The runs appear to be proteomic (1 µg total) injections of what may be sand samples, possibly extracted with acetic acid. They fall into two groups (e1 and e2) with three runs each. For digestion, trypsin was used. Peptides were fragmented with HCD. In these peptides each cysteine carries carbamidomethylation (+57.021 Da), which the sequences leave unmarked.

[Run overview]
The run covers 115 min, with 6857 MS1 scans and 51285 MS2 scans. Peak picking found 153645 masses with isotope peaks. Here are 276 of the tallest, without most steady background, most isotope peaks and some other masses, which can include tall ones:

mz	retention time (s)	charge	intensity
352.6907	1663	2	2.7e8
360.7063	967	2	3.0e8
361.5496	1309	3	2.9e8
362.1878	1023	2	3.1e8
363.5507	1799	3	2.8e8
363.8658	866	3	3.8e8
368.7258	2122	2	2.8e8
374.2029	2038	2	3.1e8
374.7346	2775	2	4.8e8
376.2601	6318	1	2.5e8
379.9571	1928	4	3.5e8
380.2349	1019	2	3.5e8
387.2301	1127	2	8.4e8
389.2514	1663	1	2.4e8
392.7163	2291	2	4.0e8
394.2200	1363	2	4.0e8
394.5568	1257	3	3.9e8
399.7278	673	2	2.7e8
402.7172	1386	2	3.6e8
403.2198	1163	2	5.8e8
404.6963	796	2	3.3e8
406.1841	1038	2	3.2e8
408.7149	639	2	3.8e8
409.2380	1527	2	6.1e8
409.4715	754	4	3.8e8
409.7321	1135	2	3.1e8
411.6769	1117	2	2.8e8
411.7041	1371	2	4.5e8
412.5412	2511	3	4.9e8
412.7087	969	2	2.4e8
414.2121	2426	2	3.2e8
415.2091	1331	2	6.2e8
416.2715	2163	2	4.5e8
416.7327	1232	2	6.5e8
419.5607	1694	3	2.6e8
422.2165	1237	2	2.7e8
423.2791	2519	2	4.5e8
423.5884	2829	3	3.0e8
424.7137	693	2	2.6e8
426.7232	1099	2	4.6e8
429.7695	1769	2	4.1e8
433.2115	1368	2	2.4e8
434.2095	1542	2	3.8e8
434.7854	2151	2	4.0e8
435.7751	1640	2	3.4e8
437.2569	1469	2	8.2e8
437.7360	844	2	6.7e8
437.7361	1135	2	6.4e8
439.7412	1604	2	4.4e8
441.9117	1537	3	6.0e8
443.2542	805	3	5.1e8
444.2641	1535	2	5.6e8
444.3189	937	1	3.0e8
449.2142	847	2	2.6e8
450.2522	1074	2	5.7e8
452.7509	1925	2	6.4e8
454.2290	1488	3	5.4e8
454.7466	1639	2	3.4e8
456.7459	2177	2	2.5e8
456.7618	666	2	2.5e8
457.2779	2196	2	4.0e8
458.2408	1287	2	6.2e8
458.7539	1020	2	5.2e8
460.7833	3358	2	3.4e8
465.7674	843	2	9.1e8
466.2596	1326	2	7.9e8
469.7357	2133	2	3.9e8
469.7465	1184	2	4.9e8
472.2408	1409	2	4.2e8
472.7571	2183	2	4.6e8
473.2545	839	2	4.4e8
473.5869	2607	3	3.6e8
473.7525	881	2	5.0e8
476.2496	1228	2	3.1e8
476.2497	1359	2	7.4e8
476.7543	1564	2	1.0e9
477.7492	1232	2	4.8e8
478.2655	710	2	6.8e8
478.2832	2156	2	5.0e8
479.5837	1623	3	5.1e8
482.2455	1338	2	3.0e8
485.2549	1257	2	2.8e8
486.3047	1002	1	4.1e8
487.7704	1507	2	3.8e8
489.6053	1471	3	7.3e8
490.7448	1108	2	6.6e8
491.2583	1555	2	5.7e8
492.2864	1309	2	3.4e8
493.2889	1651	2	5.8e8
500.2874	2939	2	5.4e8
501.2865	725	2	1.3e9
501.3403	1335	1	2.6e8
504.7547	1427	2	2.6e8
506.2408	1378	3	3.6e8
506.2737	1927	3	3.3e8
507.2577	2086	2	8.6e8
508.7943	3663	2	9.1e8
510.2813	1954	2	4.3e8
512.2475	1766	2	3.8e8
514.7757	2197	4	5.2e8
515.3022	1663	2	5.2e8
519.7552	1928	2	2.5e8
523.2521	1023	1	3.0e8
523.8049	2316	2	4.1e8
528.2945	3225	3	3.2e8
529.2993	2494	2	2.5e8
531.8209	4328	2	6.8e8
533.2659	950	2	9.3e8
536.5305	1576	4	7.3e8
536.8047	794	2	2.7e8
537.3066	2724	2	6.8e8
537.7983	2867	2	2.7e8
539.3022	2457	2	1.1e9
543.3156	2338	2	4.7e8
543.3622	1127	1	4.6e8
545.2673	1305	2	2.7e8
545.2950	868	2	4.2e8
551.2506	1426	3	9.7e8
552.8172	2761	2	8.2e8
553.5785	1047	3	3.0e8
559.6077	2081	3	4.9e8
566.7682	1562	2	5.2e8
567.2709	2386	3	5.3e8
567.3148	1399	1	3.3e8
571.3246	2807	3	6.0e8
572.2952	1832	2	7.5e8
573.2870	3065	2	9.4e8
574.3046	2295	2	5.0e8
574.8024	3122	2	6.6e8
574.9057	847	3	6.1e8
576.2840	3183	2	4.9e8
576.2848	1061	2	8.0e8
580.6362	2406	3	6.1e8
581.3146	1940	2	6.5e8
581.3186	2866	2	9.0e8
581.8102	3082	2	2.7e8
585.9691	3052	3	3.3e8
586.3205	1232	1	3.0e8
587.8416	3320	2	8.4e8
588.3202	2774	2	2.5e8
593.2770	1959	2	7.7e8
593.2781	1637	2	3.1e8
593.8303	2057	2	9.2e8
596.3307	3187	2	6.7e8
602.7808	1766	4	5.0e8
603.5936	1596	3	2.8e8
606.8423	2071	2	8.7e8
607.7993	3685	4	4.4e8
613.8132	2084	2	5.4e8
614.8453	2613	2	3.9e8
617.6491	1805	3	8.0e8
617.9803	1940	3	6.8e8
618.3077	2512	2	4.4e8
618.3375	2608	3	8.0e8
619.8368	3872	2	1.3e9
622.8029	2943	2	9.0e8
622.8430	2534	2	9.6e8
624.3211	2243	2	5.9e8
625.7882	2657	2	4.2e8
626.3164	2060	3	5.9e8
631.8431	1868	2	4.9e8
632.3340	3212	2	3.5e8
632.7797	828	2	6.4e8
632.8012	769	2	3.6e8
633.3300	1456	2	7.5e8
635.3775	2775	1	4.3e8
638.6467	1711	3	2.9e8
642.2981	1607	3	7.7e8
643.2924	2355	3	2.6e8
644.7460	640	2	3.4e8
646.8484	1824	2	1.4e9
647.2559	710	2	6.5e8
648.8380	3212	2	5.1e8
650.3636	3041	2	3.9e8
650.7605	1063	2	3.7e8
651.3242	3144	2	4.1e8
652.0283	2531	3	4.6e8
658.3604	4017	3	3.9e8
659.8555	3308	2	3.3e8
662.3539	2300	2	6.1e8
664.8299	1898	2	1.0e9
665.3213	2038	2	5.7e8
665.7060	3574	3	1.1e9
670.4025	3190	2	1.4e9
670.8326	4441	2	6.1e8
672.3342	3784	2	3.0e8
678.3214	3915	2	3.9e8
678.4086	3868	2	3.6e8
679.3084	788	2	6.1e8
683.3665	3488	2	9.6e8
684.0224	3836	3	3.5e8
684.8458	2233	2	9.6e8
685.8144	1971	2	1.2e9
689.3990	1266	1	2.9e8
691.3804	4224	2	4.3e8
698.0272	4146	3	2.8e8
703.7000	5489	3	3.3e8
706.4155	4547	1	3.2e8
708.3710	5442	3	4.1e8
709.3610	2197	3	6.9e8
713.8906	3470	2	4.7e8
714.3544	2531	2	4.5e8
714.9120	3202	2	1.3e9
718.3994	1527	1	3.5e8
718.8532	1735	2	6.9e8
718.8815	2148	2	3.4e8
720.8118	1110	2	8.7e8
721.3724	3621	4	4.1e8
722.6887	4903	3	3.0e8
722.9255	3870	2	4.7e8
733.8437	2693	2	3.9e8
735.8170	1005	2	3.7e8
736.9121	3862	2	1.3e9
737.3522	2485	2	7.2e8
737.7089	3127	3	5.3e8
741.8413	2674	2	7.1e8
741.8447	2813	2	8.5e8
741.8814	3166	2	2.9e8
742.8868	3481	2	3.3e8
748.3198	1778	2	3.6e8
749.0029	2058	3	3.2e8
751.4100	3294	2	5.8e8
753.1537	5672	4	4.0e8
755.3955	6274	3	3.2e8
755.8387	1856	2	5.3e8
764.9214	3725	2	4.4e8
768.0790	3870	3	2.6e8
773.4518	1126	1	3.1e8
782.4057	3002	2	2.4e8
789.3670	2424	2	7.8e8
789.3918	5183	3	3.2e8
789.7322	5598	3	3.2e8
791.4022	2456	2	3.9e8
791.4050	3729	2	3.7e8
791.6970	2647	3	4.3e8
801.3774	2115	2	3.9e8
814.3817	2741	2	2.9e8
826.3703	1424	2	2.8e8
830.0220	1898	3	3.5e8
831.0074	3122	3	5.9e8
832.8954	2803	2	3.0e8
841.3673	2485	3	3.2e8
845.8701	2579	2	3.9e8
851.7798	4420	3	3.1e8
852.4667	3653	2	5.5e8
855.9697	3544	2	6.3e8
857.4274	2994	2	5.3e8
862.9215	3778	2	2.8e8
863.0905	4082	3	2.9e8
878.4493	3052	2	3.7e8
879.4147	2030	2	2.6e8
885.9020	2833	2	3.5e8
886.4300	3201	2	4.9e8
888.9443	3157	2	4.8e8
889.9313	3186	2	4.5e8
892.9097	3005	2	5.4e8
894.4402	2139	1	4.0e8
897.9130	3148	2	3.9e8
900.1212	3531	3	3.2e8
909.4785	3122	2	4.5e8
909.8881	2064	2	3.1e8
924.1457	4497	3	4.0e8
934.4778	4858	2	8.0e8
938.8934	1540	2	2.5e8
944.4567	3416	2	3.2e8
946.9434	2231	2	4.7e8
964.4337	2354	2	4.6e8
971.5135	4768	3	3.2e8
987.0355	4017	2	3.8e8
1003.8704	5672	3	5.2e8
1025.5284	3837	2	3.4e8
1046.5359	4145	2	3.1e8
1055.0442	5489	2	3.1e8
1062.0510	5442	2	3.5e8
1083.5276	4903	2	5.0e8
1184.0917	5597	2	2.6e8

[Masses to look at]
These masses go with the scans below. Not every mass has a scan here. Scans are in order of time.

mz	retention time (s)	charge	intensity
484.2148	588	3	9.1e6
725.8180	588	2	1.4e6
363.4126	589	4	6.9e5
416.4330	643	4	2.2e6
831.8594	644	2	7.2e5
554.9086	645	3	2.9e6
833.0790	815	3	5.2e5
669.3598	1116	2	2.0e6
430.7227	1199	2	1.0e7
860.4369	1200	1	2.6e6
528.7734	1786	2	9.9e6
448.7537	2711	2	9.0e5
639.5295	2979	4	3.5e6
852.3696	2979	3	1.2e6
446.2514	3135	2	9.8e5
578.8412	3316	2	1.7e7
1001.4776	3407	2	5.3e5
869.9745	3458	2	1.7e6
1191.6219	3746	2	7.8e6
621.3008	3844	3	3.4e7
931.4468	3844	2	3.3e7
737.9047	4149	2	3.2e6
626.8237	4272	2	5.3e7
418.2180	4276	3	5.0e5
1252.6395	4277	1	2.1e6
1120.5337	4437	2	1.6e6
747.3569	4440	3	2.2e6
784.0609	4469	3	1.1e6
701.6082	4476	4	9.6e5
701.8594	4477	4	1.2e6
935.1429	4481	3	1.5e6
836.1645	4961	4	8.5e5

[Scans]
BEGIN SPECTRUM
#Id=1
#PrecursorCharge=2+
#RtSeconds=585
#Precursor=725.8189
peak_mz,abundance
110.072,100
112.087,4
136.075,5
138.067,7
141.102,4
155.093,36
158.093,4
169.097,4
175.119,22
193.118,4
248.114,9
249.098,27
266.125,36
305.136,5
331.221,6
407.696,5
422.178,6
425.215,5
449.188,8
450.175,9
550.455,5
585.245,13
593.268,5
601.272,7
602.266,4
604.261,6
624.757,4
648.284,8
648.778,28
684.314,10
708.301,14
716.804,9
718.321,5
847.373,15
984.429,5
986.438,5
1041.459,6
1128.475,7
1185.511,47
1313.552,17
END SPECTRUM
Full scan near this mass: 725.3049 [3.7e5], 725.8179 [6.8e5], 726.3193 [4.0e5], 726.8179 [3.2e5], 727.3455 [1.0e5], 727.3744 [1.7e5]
Explained peaks:
y1 175.119
y3 425.215
y4 585.245
y5 684.314
y6 847.373
y7 984.429
y8 1041.459
y9 1128.475
y10 1185.511
y10²⁺ 593.268
y11 1313.552
b2 266.125
b6 604.261
y1-NH3 158.093
y11-H2O²⁺ 648.284
y11-NH3²⁺ 648.778
b2-H2O 248.114
b2-NH3 249.098
b3-H2O 305.136
b5-H2O 449.188
b5-NH3 450.175
precursor-H2O²⁺ 716.804
immonium H 110.072
immonium R-NH3 112.087
immonium Y 136.075
Leading candidate: HQGSGHYVCSYR, 0.99

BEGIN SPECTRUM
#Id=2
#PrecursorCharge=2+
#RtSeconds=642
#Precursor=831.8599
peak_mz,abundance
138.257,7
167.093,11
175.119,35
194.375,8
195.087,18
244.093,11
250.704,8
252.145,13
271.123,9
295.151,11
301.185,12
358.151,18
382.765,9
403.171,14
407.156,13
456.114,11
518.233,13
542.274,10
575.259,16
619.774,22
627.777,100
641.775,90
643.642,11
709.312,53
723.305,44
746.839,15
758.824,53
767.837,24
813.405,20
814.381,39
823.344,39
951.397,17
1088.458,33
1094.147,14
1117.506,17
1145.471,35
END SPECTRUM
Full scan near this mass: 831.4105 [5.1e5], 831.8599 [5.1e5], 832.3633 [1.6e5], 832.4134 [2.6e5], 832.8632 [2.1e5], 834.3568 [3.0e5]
Explained peaks:
y4 518.233
y5 575.259
b3 403.171
b6 823.344
b7 951.397
b8 1088.458
b9 1145.471
b10²⁺ 641.775
b11²⁺ 723.305
b12²⁺ 758.824
b2-NH3 271.123
int(HG-CO) 167.093
int(HG) 195.087
int(DQ) 244.093
int(GHY) 358.151
int(DQY) 407.156
Leading candidate: MRDQYEQHGHYAQ, 0.99

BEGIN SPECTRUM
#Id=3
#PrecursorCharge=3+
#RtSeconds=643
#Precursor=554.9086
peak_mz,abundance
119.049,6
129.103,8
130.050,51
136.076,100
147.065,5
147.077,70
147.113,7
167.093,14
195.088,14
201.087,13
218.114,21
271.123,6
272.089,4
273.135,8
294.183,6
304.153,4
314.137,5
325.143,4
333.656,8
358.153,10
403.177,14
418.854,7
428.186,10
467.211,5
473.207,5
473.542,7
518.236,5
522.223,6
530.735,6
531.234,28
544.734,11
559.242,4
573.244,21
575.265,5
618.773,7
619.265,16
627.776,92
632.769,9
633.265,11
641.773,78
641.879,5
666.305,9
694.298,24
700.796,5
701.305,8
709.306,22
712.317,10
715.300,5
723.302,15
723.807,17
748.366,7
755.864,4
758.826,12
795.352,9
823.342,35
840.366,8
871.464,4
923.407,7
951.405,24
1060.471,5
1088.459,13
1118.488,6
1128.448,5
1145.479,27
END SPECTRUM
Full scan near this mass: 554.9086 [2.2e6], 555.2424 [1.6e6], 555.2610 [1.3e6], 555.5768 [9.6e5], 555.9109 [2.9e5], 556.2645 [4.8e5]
The same neutral mass as scan 2, at another charge and at about the same time. Shared peaks include scan 2's b6, b7, b8, b9, b10²⁺, b11²⁺, b12²⁺ and y4.
Explained peaks:
y1 147.077
y2 218.114
y4 518.236
y6 712.317
b3 403.177
b4 531.234
b5 694.298
b6 823.342
b7 951.405
b8 1088.459
b8²⁺ 544.734
b9 1145.479
b9²⁺ 573.244
b10²⁺ 641.773
b11²⁺ 723.302
b12²⁺ 758.826
y1-NH3 130.050
y2-NH3 201.087
b2-NH3 271.123
b9-NH3 1128.448
b10-H2O²⁺ 632.769
b10-NH3²⁺ 633.265
a5 666.305
a6 795.352
a7 923.407
a8 1060.471
int(HG-CO) 167.093
int(HG) 195.088
int(GHY) 358.153
immonium Y 136.076
b11²⁺+i 723.807
Leading candidate: MRDQYEQHGHYAQ, 0.99

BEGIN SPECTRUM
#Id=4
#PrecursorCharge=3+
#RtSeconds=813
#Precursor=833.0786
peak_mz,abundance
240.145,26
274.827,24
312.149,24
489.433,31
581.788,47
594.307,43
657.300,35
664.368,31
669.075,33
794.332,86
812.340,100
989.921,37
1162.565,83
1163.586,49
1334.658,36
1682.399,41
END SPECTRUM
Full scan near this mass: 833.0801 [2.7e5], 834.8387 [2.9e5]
Explained peaks:
y6 594.307
y11 1162.565
y11²⁺ 581.788
b14 1334.658
Leading candidate: ASSSTALRPSTSSTPSQQQSTSTAK at M+1, 0.35; anything else, 0.65

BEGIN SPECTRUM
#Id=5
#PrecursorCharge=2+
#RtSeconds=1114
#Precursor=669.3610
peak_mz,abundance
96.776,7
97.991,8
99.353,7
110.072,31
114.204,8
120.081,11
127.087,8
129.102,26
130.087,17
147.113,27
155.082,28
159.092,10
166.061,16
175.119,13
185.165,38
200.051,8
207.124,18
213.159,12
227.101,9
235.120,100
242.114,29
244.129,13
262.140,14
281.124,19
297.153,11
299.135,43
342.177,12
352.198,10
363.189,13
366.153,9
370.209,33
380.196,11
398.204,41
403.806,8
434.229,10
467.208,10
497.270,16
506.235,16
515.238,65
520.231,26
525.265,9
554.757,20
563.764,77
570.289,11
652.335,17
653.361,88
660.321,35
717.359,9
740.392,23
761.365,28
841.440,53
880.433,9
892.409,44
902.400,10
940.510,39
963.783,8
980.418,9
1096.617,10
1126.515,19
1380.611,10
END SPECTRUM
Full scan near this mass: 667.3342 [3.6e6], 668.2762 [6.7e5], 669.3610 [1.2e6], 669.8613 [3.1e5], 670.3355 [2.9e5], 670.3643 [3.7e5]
Explained peaks: -
Leading candidate: none found

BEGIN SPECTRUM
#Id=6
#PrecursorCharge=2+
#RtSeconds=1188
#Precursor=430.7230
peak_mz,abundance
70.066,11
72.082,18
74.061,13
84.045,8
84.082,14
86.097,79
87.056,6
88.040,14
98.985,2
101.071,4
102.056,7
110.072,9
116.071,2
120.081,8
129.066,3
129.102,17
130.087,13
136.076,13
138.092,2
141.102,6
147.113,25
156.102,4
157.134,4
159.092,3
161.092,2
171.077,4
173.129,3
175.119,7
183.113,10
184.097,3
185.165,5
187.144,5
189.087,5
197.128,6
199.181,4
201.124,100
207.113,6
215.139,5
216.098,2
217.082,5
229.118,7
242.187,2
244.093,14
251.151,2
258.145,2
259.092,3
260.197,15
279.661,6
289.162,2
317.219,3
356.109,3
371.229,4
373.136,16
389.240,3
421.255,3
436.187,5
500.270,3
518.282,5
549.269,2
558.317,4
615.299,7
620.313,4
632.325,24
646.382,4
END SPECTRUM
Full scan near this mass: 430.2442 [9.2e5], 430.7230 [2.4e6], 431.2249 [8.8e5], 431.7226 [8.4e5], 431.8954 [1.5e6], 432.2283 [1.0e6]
Explained peaks:
y1 147.113
y2 260.197
y3 389.240
y4 518.282
y5 632.325
b2 229.118
y1-H2O 129.102
y1-NH3 130.087
y2-H2O 242.187
y3-H2O 371.229
y4-H2O 500.270
y5-NH3 615.299
a1 88.040
a2 201.124
int(NE-CO) 216.098
int(NE) 244.093
int(EE) 259.092
int(NEE) 373.136
immonium E-H2O 84.045
immonium K-NH3 84.082
immonium L/I 86.097
immonium N 87.056
immonium E 102.056
Leading candidate: DLNEEIK, 0.98

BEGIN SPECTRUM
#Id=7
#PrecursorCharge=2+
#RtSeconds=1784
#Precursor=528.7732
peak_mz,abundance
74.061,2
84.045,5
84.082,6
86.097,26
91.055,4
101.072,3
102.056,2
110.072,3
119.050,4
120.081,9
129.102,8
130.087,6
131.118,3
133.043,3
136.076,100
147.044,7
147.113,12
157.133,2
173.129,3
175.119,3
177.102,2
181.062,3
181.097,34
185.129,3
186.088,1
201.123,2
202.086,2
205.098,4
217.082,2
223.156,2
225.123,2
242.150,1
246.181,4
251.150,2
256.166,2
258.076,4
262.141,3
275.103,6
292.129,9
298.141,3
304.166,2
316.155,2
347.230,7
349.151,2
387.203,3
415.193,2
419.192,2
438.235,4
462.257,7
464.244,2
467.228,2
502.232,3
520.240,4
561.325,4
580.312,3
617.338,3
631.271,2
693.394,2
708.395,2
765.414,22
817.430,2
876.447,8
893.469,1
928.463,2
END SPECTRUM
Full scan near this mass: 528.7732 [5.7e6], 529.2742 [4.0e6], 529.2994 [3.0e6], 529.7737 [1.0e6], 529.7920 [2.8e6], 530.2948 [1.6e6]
Explained peaks:
y1 147.113
y2 246.181
y3 347.230
y4 462.257
y5 561.325
y6 708.395
y7 765.414
y8 893.469
b2 292.129
b3 349.151
y1-H2O 129.102
y1-NH3 130.087
y8-NH3 876.447
y8-H2O²⁺ 438.235
b2-NH3 275.103
int(TV-CO) 173.129
int(GF-CO) 177.102
int(QG) 186.088
int(TV) 201.123
int(GF) 205.098
int(DT) 217.082
int(GFV) 304.166
int(GFVD) 419.192
immonium T 74.061
immonium Q-NH3 84.045
immonium K-NH3 84.082
immonium Q 101.072
immonium F 120.081
immonium Y 136.076
Leading candidate: YQGFVDTVK, 0.99

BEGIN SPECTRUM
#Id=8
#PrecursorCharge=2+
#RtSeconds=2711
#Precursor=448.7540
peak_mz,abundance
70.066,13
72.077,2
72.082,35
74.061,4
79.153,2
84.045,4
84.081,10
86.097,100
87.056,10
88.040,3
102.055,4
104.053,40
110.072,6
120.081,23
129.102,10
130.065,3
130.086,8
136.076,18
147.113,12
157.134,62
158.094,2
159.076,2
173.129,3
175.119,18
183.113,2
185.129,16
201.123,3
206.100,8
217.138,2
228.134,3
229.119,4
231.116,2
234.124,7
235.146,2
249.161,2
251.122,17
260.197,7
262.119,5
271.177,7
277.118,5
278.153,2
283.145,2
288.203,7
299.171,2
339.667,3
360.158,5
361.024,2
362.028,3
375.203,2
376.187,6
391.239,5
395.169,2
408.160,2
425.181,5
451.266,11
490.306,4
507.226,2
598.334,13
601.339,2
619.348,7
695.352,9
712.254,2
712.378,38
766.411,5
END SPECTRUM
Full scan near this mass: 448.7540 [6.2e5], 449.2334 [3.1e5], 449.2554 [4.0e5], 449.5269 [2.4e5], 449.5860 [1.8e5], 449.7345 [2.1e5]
Explained peaks:
y1 175.119
y2 288.203
y3 451.266
y4 598.334
y5 712.378
b2 185.129
b3 299.171
y1-NH3 158.094
y5-NH3 695.352
a2 157.134
a3 271.177
int(LN) 228.134
int(NF-CO) 234.124
int(NF) 262.119
int(LNF) 375.203
int(NFY) 425.181
immonium L/I 86.097
immonium N 87.056
immonium F 120.081
immonium Y 136.076
Leading candidate: ALNFYLR, 0.99
Probably mixed in: MFEVMIK [z=2] - y1 147.113, y2 260.197, y3 391.239, b3 408.160, y4 490.306, b4 507.226, y5 619.348, y6 766.411

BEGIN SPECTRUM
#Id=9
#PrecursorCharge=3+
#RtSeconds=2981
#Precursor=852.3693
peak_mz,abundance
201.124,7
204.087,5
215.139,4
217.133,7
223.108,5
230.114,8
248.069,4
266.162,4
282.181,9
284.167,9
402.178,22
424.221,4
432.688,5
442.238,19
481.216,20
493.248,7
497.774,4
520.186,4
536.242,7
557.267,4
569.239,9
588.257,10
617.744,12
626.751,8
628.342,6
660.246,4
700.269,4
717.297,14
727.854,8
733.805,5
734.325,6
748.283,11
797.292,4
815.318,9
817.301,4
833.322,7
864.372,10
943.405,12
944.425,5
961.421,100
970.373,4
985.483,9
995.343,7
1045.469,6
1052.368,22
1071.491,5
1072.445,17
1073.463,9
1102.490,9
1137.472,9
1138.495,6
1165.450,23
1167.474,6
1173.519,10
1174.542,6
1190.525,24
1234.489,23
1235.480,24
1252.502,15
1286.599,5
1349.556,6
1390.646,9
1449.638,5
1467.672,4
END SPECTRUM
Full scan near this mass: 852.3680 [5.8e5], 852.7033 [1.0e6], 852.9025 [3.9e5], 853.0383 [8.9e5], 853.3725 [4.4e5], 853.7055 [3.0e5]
Explained peaks:
y2 284.167
y4 442.238
y5 557.267
y6 717.297
y7 864.372
y7²⁺ 432.688
y8 961.421
y8²⁺ 481.216
y10 1190.525
y12 1390.646
b3 402.178
b4 588.257
b5 748.283
b7 995.343
b8 1052.368
b9 1165.450
b10 1252.502
b10²⁺ 626.751
b12²⁺ 733.805
y2-H2O 266.162
y6-NH3 700.269
y8-H2O 943.405
y9-NH3 1072.445
y9-H2O²⁺ 536.242
y10-NH3 1173.519
y11-NH3 1286.599
y19-NH3²⁺ 1137.472
b6-H2O 817.301
b10-H2O 1234.489
b10-H2O²⁺ 617.744
int(LS) 201.124
int(IT) 215.139
int(TQ) 230.114
int(CS) 248.069
int(PFCD) 520.186
Leading candidate: TYHWCSCGLSITQPFCDGTHK, 0.99

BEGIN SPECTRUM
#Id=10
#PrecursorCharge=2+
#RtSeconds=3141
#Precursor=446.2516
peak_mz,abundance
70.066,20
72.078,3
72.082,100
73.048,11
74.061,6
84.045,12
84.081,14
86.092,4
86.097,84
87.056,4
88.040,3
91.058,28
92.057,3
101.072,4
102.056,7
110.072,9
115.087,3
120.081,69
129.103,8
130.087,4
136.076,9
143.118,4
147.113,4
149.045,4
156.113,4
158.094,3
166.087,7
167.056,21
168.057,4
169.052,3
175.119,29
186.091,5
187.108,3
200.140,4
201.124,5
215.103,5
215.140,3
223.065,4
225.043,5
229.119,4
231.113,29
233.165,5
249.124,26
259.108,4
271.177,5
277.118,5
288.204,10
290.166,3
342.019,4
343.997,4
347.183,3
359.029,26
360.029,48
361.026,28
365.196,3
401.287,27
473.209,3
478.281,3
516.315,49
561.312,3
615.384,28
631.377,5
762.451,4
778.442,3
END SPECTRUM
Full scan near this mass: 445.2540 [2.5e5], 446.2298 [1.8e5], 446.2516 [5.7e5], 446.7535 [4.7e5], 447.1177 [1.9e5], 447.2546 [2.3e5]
Explained peaks:
y1 175.119
y2 288.204
y3 401.287
y4 516.315
y5 615.384
y6 762.451
b2 277.118
y1-NH3 158.094
y2-NH3 271.177
b2-H2O 259.108
a1 102.056
a2 249.124
int(VD-CO) 187.108
int(DL-CO) 201.124
int(VD) 215.103
int(DL) 229.119
immonium V 72.082
immonium E-H2O 84.045
immonium L/I 86.097
immonium D 88.040
immonium F 120.081
Leading candidate: EFVDLLR, 0.99

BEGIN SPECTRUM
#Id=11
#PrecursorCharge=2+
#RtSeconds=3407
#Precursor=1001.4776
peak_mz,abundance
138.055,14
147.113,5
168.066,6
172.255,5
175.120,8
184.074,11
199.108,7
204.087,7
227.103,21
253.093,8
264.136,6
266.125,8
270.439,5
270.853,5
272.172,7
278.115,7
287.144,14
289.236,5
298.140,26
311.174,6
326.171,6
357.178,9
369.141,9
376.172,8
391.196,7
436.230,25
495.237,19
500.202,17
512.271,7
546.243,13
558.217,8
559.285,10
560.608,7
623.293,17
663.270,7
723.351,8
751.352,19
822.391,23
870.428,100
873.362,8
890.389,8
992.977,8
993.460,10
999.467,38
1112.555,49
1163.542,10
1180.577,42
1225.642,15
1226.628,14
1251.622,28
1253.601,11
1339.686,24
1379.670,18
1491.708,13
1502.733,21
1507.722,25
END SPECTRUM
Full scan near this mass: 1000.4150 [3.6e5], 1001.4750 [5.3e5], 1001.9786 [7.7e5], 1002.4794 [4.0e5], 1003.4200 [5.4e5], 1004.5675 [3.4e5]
Explained peaks:
y1 175.120
y3 436.230
y6 723.351
y10 1180.577
y11 1251.622
y12 1379.670
y13 1507.722
b2 287.144
b4 495.237
b5 623.293
b6 751.352
b7 822.391
y10-NH3 1163.542
precursor-NH3²⁺ 992.977
int(PFVNT) 559.285
Leading candidate: (ac)-MLAHQQAPFVNTADFNR, 0.90

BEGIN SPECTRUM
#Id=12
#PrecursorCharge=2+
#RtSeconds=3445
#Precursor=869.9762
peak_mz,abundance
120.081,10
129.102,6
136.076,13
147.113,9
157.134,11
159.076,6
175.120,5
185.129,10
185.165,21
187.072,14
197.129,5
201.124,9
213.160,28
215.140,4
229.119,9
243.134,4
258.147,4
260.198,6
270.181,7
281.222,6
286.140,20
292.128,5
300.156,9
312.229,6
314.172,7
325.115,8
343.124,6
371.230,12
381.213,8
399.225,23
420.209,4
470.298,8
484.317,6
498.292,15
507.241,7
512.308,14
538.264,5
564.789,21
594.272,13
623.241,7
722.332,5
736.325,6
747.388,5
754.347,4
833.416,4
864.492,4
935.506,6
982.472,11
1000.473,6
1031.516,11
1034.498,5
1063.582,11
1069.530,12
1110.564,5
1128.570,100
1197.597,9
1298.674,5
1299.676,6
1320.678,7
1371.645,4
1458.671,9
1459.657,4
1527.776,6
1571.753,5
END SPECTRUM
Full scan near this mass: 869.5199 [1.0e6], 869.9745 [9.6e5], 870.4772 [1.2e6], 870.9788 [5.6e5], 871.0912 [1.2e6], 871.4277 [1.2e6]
Explained peaks:
y1 147.113
y2 260.198
y7 833.416
y9 1031.516
y10 1128.570
y10²⁺ 564.789
y12 1298.674
b2 213.160
b3 312.229
b5 498.292
y1-H2O 129.102
y10-H2O 1110.564
a2 185.165
a5 470.298
int(VEG) 286.140
int(EGL) 300.156
int(IVEG) 399.225
y12+i 1299.676
Leading candidate: VIVEGLPPTGSWQDLK, 0.99

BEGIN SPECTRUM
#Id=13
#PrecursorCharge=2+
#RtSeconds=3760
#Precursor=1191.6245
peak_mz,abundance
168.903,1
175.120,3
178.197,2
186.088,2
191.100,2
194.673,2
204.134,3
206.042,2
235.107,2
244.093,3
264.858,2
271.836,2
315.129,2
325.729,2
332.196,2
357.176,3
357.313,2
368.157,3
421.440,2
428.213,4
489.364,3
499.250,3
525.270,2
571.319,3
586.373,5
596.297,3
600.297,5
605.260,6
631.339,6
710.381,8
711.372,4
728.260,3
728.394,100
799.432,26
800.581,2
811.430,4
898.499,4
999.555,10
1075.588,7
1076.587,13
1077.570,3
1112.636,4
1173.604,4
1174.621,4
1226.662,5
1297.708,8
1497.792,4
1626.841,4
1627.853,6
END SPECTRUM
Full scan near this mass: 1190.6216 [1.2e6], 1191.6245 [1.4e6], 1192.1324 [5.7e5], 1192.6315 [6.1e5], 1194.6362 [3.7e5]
Explained peaks:
y2 204.134
y3 332.196
y6 631.339
y7 728.394
y8 799.432
y9 898.499
y10 999.555
y11 1112.636
y12 1226.662
y13 1297.708
b3 357.176
b4 428.213
b5 499.250
y7-H2O 710.381
y7-NH3 711.372
int(NA) 186.088
int(EN) 244.093
int(ENA) 315.129
Leading candidate: LENAAGTVESLANLTVAPPTTQGK, 0.90

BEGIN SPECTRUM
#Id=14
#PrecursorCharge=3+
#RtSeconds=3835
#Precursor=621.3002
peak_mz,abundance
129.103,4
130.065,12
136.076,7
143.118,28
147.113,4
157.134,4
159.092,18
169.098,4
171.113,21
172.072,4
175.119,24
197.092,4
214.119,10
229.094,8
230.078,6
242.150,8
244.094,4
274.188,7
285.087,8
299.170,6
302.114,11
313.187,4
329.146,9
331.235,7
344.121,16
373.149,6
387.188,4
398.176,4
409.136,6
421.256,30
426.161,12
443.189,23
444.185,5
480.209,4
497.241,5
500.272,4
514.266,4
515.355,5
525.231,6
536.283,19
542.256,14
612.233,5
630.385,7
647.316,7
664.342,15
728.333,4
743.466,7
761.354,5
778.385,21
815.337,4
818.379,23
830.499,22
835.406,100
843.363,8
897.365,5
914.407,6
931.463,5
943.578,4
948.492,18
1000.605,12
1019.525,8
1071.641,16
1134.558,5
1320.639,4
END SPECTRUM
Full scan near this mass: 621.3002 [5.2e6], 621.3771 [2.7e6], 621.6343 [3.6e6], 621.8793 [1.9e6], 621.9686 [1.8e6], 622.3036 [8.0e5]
Explained peaks:
y1 175.119
y2 274.188
y3 421.256
y4 536.283
y5 664.342
y6 778.385
y7 835.406
y8 948.492
y9 1019.525
y10 1134.558
y11 1320.639
b2 214.119
b4 443.189
b5 542.256
b6 728.333
b7 843.363
b8 914.407
y5-NH3 647.316
y6-NH3 761.354
y7-NH3 818.379
y8-NH3 931.463
b2-NH3 197.092
b4-NH3 426.161
b5-NH3 525.231
a5 514.266
int(GN) 172.072
int(NN) 229.094
int(ND) 230.078
int(QD) 244.094
int(WD) 302.114
int(NDV) 329.146
int(NND) 344.121
int(WDA) 373.149
immonium W 159.092
Leading candidate: VNNDVWDALGNQDFVR, 0.98
Probably mixed in: AVAGLSLDAILAK [z=2] - y1 147.113, b2 171.113, b3 242.150, b4 299.170, y3 331.235, y5 515.355, y6 630.385, y7 743.466, y8 830.499, y9 943.578, y10 1000.605, y11 1071.641

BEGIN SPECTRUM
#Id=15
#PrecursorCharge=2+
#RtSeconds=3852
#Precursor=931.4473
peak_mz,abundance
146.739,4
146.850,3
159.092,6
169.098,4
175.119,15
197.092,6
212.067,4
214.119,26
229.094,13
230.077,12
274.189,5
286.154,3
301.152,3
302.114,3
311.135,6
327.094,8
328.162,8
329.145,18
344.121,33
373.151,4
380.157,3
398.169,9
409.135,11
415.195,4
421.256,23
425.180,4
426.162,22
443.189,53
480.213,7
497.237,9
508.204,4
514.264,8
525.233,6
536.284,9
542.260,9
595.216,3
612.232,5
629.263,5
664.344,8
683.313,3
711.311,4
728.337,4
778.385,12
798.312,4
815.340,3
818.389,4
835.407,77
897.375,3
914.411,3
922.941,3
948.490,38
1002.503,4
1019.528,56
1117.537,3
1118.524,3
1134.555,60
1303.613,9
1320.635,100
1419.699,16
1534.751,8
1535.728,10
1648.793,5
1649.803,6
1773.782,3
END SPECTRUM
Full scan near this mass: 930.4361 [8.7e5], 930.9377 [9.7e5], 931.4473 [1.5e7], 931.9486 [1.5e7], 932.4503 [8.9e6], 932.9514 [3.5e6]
Same neutral mass as scan 14, in a different charge state and at about the same time. Recurring here: scan 14's y4, y5, y6, y7, y8, y9, y10 and y11.
Explained peaks:
y1 175.119
y2 274.189
y3 421.256
y4 536.284
y5 664.344
y6 778.385
y7 835.407
y8 948.490
y9 1019.528
y10 1134.555
y11 1320.635
y12 1419.699
b2 214.119
b3 328.162
b4 443.189
b5 542.260
b6 728.337
y9-NH3 1002.503
y10-NH3 1117.537
y11-NH3 1303.613
b2-NH3 197.092
b3-NH3 311.135
b4-H2O 425.180
b4-NH3 426.162
b5-NH3 525.233
b6-NH3 711.311
b8-NH3 897.375
a4 415.195
a5 514.264
precursor-NH3²⁺ 922.941
int(NN) 229.094
int(ND) 230.077
int(VW) 286.154
int(WD) 302.114
int(NDV) 329.145
int(NND) 344.121
int(WDA) 373.151
immonium W 159.092
Leading candidate: VNNDVWDALGNQDFVR, 0.99

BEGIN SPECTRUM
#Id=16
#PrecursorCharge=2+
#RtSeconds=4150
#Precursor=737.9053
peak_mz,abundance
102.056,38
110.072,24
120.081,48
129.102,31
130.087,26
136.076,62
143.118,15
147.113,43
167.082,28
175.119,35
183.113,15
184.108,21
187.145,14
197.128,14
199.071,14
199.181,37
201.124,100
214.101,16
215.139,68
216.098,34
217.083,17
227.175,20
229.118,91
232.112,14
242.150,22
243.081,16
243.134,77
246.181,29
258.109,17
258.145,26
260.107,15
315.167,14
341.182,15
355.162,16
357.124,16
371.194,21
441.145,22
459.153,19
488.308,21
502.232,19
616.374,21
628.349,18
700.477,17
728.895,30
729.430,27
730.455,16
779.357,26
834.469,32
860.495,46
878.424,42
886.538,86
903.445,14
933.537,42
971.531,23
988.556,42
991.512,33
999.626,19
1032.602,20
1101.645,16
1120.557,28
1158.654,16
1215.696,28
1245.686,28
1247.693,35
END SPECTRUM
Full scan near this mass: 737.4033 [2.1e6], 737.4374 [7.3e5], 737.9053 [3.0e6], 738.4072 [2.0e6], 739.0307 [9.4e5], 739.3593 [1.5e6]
Explained peaks:
y1 175.119
y6 700.477
y8 886.538
y9 999.626
y11 1215.696
b2 260.107
b2-NH3 243.081
b3-H2O 357.124
b4-NH3 459.153
a2 232.112
precursor-H2O²⁺ 728.895
immonium E 102.056
Leading candidate: QMDTLGEVVTLIR, 0.90

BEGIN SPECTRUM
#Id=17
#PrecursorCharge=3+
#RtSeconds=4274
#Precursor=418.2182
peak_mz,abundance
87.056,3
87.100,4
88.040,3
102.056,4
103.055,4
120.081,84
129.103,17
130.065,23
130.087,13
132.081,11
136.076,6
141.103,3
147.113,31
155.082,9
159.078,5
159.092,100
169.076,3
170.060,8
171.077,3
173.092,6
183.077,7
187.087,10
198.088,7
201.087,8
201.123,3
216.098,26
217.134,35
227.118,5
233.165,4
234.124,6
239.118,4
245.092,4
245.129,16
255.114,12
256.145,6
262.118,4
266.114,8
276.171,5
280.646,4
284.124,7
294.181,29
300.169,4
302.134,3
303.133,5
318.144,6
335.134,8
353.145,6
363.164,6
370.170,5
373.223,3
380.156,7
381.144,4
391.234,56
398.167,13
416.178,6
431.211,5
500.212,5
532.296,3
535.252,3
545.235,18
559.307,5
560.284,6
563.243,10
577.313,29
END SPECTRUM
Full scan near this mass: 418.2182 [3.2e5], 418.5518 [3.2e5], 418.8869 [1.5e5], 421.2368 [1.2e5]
Explained peaks:
y1 147.113
y2 294.181
y3 391.234
y4 577.313
b2 201.087
b3 302.134
b4 416.178
b5 563.243
y1-H2O 129.103
y1-NH3 130.087
y2-H2O 276.171
y3-H2O 373.223
y4-H2O 559.307
y4-NH3 560.284
y4-NH3²⁺ 280.646
b2-H2O 183.077
b3-H2O 284.124
b4-H2O 398.167
b5-H2O 545.235
a1 102.056
a2 173.092
a5 535.252
int(TN-H2O) 198.088
int(TN) 216.098
int(PF-CO) 217.134
int(NF-CO) 234.124
int(PF) 245.129
int(NF) 262.118
int(LW) 300.169
int(TNF) 363.164
int(WPF) 431.211
immonium N 87.056
immonium F 120.081
immonium W 159.092
Leading candidate: EATNFLWPFK, 0.99

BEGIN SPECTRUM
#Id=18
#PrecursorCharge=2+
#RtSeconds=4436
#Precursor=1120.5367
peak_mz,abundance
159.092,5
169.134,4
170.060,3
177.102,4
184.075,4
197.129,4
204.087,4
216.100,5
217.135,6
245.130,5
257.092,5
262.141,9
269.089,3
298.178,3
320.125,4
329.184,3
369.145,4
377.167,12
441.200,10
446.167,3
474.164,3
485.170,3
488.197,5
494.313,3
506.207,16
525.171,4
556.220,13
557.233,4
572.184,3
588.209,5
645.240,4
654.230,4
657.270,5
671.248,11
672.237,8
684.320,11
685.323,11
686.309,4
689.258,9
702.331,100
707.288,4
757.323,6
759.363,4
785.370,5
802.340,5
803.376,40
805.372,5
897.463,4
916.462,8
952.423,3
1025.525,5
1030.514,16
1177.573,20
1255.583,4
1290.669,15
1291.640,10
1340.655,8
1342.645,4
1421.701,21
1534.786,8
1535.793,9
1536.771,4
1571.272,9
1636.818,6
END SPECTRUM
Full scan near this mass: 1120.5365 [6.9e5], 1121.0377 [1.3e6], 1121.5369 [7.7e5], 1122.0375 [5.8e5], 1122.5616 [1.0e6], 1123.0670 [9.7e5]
Explained peaks:
y2 262.141
y3 377.167
y4 506.207
y6 702.331
y7 803.376
y8 916.462
y9 1030.514
y10 1177.573
y11 1290.669
y12 1421.701
y13 1534.786
b3 320.125
y4-H2O 488.197
y6-H2O 684.320
y7-H2O 785.370
b5-NH3 474.164
b6-NH3 588.209
b7-NH3 689.258
b8-NH3 802.340
a2 177.102
int(PV-CO) 169.134
int(PV) 197.129
int(NT) 216.100
int(IM-CO) 217.135
int(IM) 245.130
int(TPV) 298.178
int(NTI) 329.184
int(PVED) 441.200
y13+i 1535.793
Leading candidate: GFDGNNTIMLFNITPVEDDK, 0.99

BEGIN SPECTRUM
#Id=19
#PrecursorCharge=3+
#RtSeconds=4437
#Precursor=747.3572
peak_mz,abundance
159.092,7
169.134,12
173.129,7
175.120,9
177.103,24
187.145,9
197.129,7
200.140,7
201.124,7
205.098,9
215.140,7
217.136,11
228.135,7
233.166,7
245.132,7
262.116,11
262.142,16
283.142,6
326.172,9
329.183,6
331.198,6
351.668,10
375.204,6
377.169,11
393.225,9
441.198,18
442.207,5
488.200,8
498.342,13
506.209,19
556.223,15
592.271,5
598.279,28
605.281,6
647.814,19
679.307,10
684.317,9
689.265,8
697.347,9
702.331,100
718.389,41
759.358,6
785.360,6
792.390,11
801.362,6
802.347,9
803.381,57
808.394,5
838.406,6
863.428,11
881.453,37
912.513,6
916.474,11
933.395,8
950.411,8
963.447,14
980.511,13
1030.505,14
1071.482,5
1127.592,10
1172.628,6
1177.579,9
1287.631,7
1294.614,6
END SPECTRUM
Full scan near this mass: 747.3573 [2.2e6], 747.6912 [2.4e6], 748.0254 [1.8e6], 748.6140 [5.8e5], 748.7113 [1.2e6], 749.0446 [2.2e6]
The same neutral mass as scan 18, in a different charge state and at about the same time. Recurring here: that scan's y2, y3, y4, y6, y7, y8, y9 and y10.
Explained peaks:
y2 262.142
y3 377.169
y4 506.209
y5 605.281
y6 702.331
y6²⁺ 351.668
y7 803.381
y8 916.474
y9 1030.505
y10 1177.579
b2 205.098
b9 950.411
y4-H2O 488.200
y6-H2O 684.317
y7-H2O 785.360
b7-NH3 689.265
b8-H2O 801.362
b8-NH3 802.347
b9-NH3 933.395
a2 177.103
int(PV-CO) 169.134
int(TI-CO) 187.145
int(PV) 197.129
int(NI-CO) 200.140
int(TI) 215.140
int(IM-CO) 217.136
int(NI) 228.135
int(IM) 245.132
int(PVE) 326.172
int(NTI) 329.183
int(LFN) 375.204
int(PVED) 441.198
Leading candidate: GFDGNNTIMLFNITPVEDDK, 0.99

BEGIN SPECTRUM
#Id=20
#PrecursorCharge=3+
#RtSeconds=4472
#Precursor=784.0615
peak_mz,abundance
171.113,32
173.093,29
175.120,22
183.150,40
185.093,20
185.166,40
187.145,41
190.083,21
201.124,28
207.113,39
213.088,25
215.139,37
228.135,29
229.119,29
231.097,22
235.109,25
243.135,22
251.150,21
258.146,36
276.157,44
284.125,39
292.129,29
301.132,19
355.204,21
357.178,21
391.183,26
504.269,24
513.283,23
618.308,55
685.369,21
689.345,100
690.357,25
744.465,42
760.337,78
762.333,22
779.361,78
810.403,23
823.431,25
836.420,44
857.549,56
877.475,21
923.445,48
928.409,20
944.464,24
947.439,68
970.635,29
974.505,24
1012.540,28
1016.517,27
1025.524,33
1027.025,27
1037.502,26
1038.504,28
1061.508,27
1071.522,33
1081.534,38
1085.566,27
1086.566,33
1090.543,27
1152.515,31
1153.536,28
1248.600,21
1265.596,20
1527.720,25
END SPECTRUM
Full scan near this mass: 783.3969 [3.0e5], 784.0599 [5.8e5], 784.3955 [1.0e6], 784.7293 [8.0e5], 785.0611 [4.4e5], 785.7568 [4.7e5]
Explained peaks:
y2 276.157
y3 391.183
y4 504.269
y5 618.308
y6 689.345
y7 836.420
y8 923.445
y9 1037.502
y10 1152.515
y11 1265.596
y13 1527.720
y17²⁺ 974.505
b2 173.093
b8 823.431
b10 1085.566
y2-H2O 258.146
y18-NH3²⁺ 1016.517
b3-H2O 284.125
int(LHYV) 513.283
y9+i 1038.504
b10+i 1086.566
Leading candidate: ATETGLLHYVIDNSFANLDEK, 0.99

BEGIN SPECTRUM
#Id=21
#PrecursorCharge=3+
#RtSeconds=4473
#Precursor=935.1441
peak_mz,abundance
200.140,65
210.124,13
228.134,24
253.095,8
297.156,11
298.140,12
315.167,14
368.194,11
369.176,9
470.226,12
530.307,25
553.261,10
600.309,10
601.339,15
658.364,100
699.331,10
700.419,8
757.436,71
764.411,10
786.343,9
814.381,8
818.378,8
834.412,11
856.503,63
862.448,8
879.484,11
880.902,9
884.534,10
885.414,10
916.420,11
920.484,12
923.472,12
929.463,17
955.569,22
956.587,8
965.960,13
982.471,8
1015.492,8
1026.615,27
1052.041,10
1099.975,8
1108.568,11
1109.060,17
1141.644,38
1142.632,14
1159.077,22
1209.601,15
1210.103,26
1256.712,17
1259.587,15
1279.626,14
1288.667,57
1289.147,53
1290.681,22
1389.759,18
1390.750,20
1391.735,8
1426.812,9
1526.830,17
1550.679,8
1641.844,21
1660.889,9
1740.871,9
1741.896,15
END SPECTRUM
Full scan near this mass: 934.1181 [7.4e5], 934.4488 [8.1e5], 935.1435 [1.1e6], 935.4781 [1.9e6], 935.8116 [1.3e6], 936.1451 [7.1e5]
Explained peaks:
y6 530.307
y7 601.339
y8 658.364
y9 757.436
y10 856.503
y11 955.569
y12 1026.615
y13 1141.644
y15 1389.759
y16 1526.830
y17 1641.844
y18 1740.871
y19²⁺ 920.484
y22²⁺ 1108.568
y23²⁺ 1159.077
y24²⁺ 1209.601
b2 228.134
b3 315.167
y18-NH3²⁺ 862.448
y26-H2O²⁺ 1279.626
b2-H2O 210.124
b3-H2O 297.156
b3-NH3 298.140
b4-H2O 368.194
b4-NH3 369.176
b5-NH3 470.226
b12-H2O 1259.587
b13-NH3²⁺ 699.331
b16-NH3²⁺ 880.902
b17-NH3²⁺ 916.420
b18-NH3²⁺ 965.960
b19-NH3²⁺ 1015.492
a2 200.140
precursor-NH3³⁺ 929.463
int(DH) 253.095
y22²⁺+i 1109.060
y24²⁺+i 1210.103
Leading candidate: QVSATTNFDVVDHTFDAVVVGAGGAGLR, 0.99

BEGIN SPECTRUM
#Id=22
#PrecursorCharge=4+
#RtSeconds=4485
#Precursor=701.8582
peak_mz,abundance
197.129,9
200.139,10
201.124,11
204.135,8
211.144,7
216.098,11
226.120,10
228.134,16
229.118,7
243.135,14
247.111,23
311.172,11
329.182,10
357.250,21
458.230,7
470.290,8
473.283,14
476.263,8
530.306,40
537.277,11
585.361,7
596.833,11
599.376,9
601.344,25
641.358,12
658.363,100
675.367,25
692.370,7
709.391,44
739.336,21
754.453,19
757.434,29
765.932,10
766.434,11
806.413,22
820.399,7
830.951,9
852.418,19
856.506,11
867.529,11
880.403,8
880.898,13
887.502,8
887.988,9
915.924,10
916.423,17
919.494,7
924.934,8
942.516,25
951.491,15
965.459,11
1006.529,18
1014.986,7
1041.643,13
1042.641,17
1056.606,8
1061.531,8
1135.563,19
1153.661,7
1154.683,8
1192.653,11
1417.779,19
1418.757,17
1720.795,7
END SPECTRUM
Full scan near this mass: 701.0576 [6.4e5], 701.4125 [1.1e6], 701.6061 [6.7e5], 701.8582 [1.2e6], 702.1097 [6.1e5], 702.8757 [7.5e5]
Explained peaks:
y5 473.283
y6 530.306
y7 601.344
y8 658.363
y9 757.434
y10 856.506
b2 228.134
b17²⁺ 924.934
b16-H2O²⁺ 880.403
b16-NH3²⁺ 880.898
b17-H2O²⁺ 915.924
b17-NH3²⁺ 916.423
b18-H2O²⁺ 965.459
b19-H2O²⁺ 1014.986
a2 200.139
Leading candidate: QVSATTNFDVVDHTFDAVVVGAGGAGLR at M+1, 0.90

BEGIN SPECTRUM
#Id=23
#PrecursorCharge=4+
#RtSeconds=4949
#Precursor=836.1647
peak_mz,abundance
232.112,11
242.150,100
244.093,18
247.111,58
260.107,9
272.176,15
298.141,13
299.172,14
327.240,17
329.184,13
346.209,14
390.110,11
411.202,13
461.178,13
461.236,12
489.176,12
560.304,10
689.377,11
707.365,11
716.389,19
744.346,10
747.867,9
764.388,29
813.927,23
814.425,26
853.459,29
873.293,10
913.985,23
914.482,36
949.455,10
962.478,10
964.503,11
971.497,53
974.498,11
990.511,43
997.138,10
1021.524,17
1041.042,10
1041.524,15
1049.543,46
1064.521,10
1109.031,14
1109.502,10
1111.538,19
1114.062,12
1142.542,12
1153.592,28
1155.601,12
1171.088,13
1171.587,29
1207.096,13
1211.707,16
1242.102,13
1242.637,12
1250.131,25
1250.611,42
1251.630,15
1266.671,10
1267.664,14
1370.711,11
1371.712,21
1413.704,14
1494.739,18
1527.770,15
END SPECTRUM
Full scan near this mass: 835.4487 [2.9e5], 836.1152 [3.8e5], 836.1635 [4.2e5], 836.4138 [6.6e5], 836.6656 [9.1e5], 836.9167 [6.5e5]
Explained peaks:
y3 346.209
y4 461.236
y5 560.304
y7 716.389
y8 853.459
y9 990.511
y10 1153.592
y11 1266.671
y12 1413.704
y12²⁺ 707.365
y13 1527.770
y13²⁺ 764.388
y14²⁺ 813.927
y16²⁺ 913.985
y17²⁺ 971.497
y19²⁺ 1049.543
y20²⁺ 1114.062
y21²⁺ 1171.088
y23²⁺ 1250.131
b3 242.150
b8 744.346
y3-NH3 329.184
y17-H2O²⁺ 962.478
y19-NH3²⁺ 1041.042
int(CV-CO) 232.112
int(NE) 244.093
int(CV) 260.107
int(GN(deam)GC) 390.110
y14²⁺+i 814.425
y16²⁺+i 914.482
y21²⁺+i 1171.587
y11+i 1267.664
Leading candidate: GLAIGN(deam)GCVSANEGVDSLVNFLYHHGVVDQAK, 0.65; GLAIGNGCVSAN(deam)EGVDSLVNFLYHHGVVDQAK, 0.30
Too few site-determining ions to place the modification firmly.

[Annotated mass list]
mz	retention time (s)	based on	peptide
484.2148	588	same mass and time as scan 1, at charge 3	HQGSGHYVCSYR
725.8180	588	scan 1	HQGSGHYVCSYR
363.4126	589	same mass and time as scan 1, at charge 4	HQGSGHYVCSYR
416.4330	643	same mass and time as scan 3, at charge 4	MRDQYEQHGHYAQ
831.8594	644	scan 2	MRDQYEQHGHYAQ
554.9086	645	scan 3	MRDQYEQHGHYAQ
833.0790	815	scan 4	ASSSTALRPSTSSTPSQQQSTSTAK at M+1 (only a guess)
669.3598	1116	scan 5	unlabelled
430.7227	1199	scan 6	DLNEEIK
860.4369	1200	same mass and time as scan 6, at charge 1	DLNEEIK
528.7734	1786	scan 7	YQGFVDTVK
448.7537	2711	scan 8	ALNFYLR
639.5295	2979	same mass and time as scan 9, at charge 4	TYHWCSCGLSITQPFCDGTHK
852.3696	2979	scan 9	TYHWCSCGLSITQPFCDGTHK
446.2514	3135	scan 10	EFVDLLR
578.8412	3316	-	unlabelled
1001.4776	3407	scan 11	(ac)-MLAHQQAPFVNTADFNR
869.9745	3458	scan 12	VIVEGLPPTGSWQDLK
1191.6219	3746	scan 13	LENAAGTVESLANLTVAPPTTQGK
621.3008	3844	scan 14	VNNDVWDALGNQDFVR
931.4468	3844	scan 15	VNNDVWDALGNQDFVR
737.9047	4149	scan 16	QMDTLGEVVTLIR
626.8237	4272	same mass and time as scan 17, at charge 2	EATNFLWPFK
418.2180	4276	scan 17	EATNFLWPFK
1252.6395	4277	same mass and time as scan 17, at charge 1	EATNFLWPFK
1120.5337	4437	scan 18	GFDGNNTIMLFNITPVEDDK
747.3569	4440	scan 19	GFDGNNTIMLFNITPVEDDK
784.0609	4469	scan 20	ATETGLLHYVIDNSFANLDEK
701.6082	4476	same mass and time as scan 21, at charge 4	QVSATTNFDVVDHTFDAVVVGAGGAGLR
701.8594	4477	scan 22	QVSATTNFDVVDHTFDAVVVGAGGAGLR at M+1
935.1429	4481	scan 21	QVSATTNFDVVDHTFDAVVVGAGGAGLR
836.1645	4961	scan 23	GLAIGN(deam)GCVSANEGVDSLVNFLYHHGVVDQAK (site uncertain)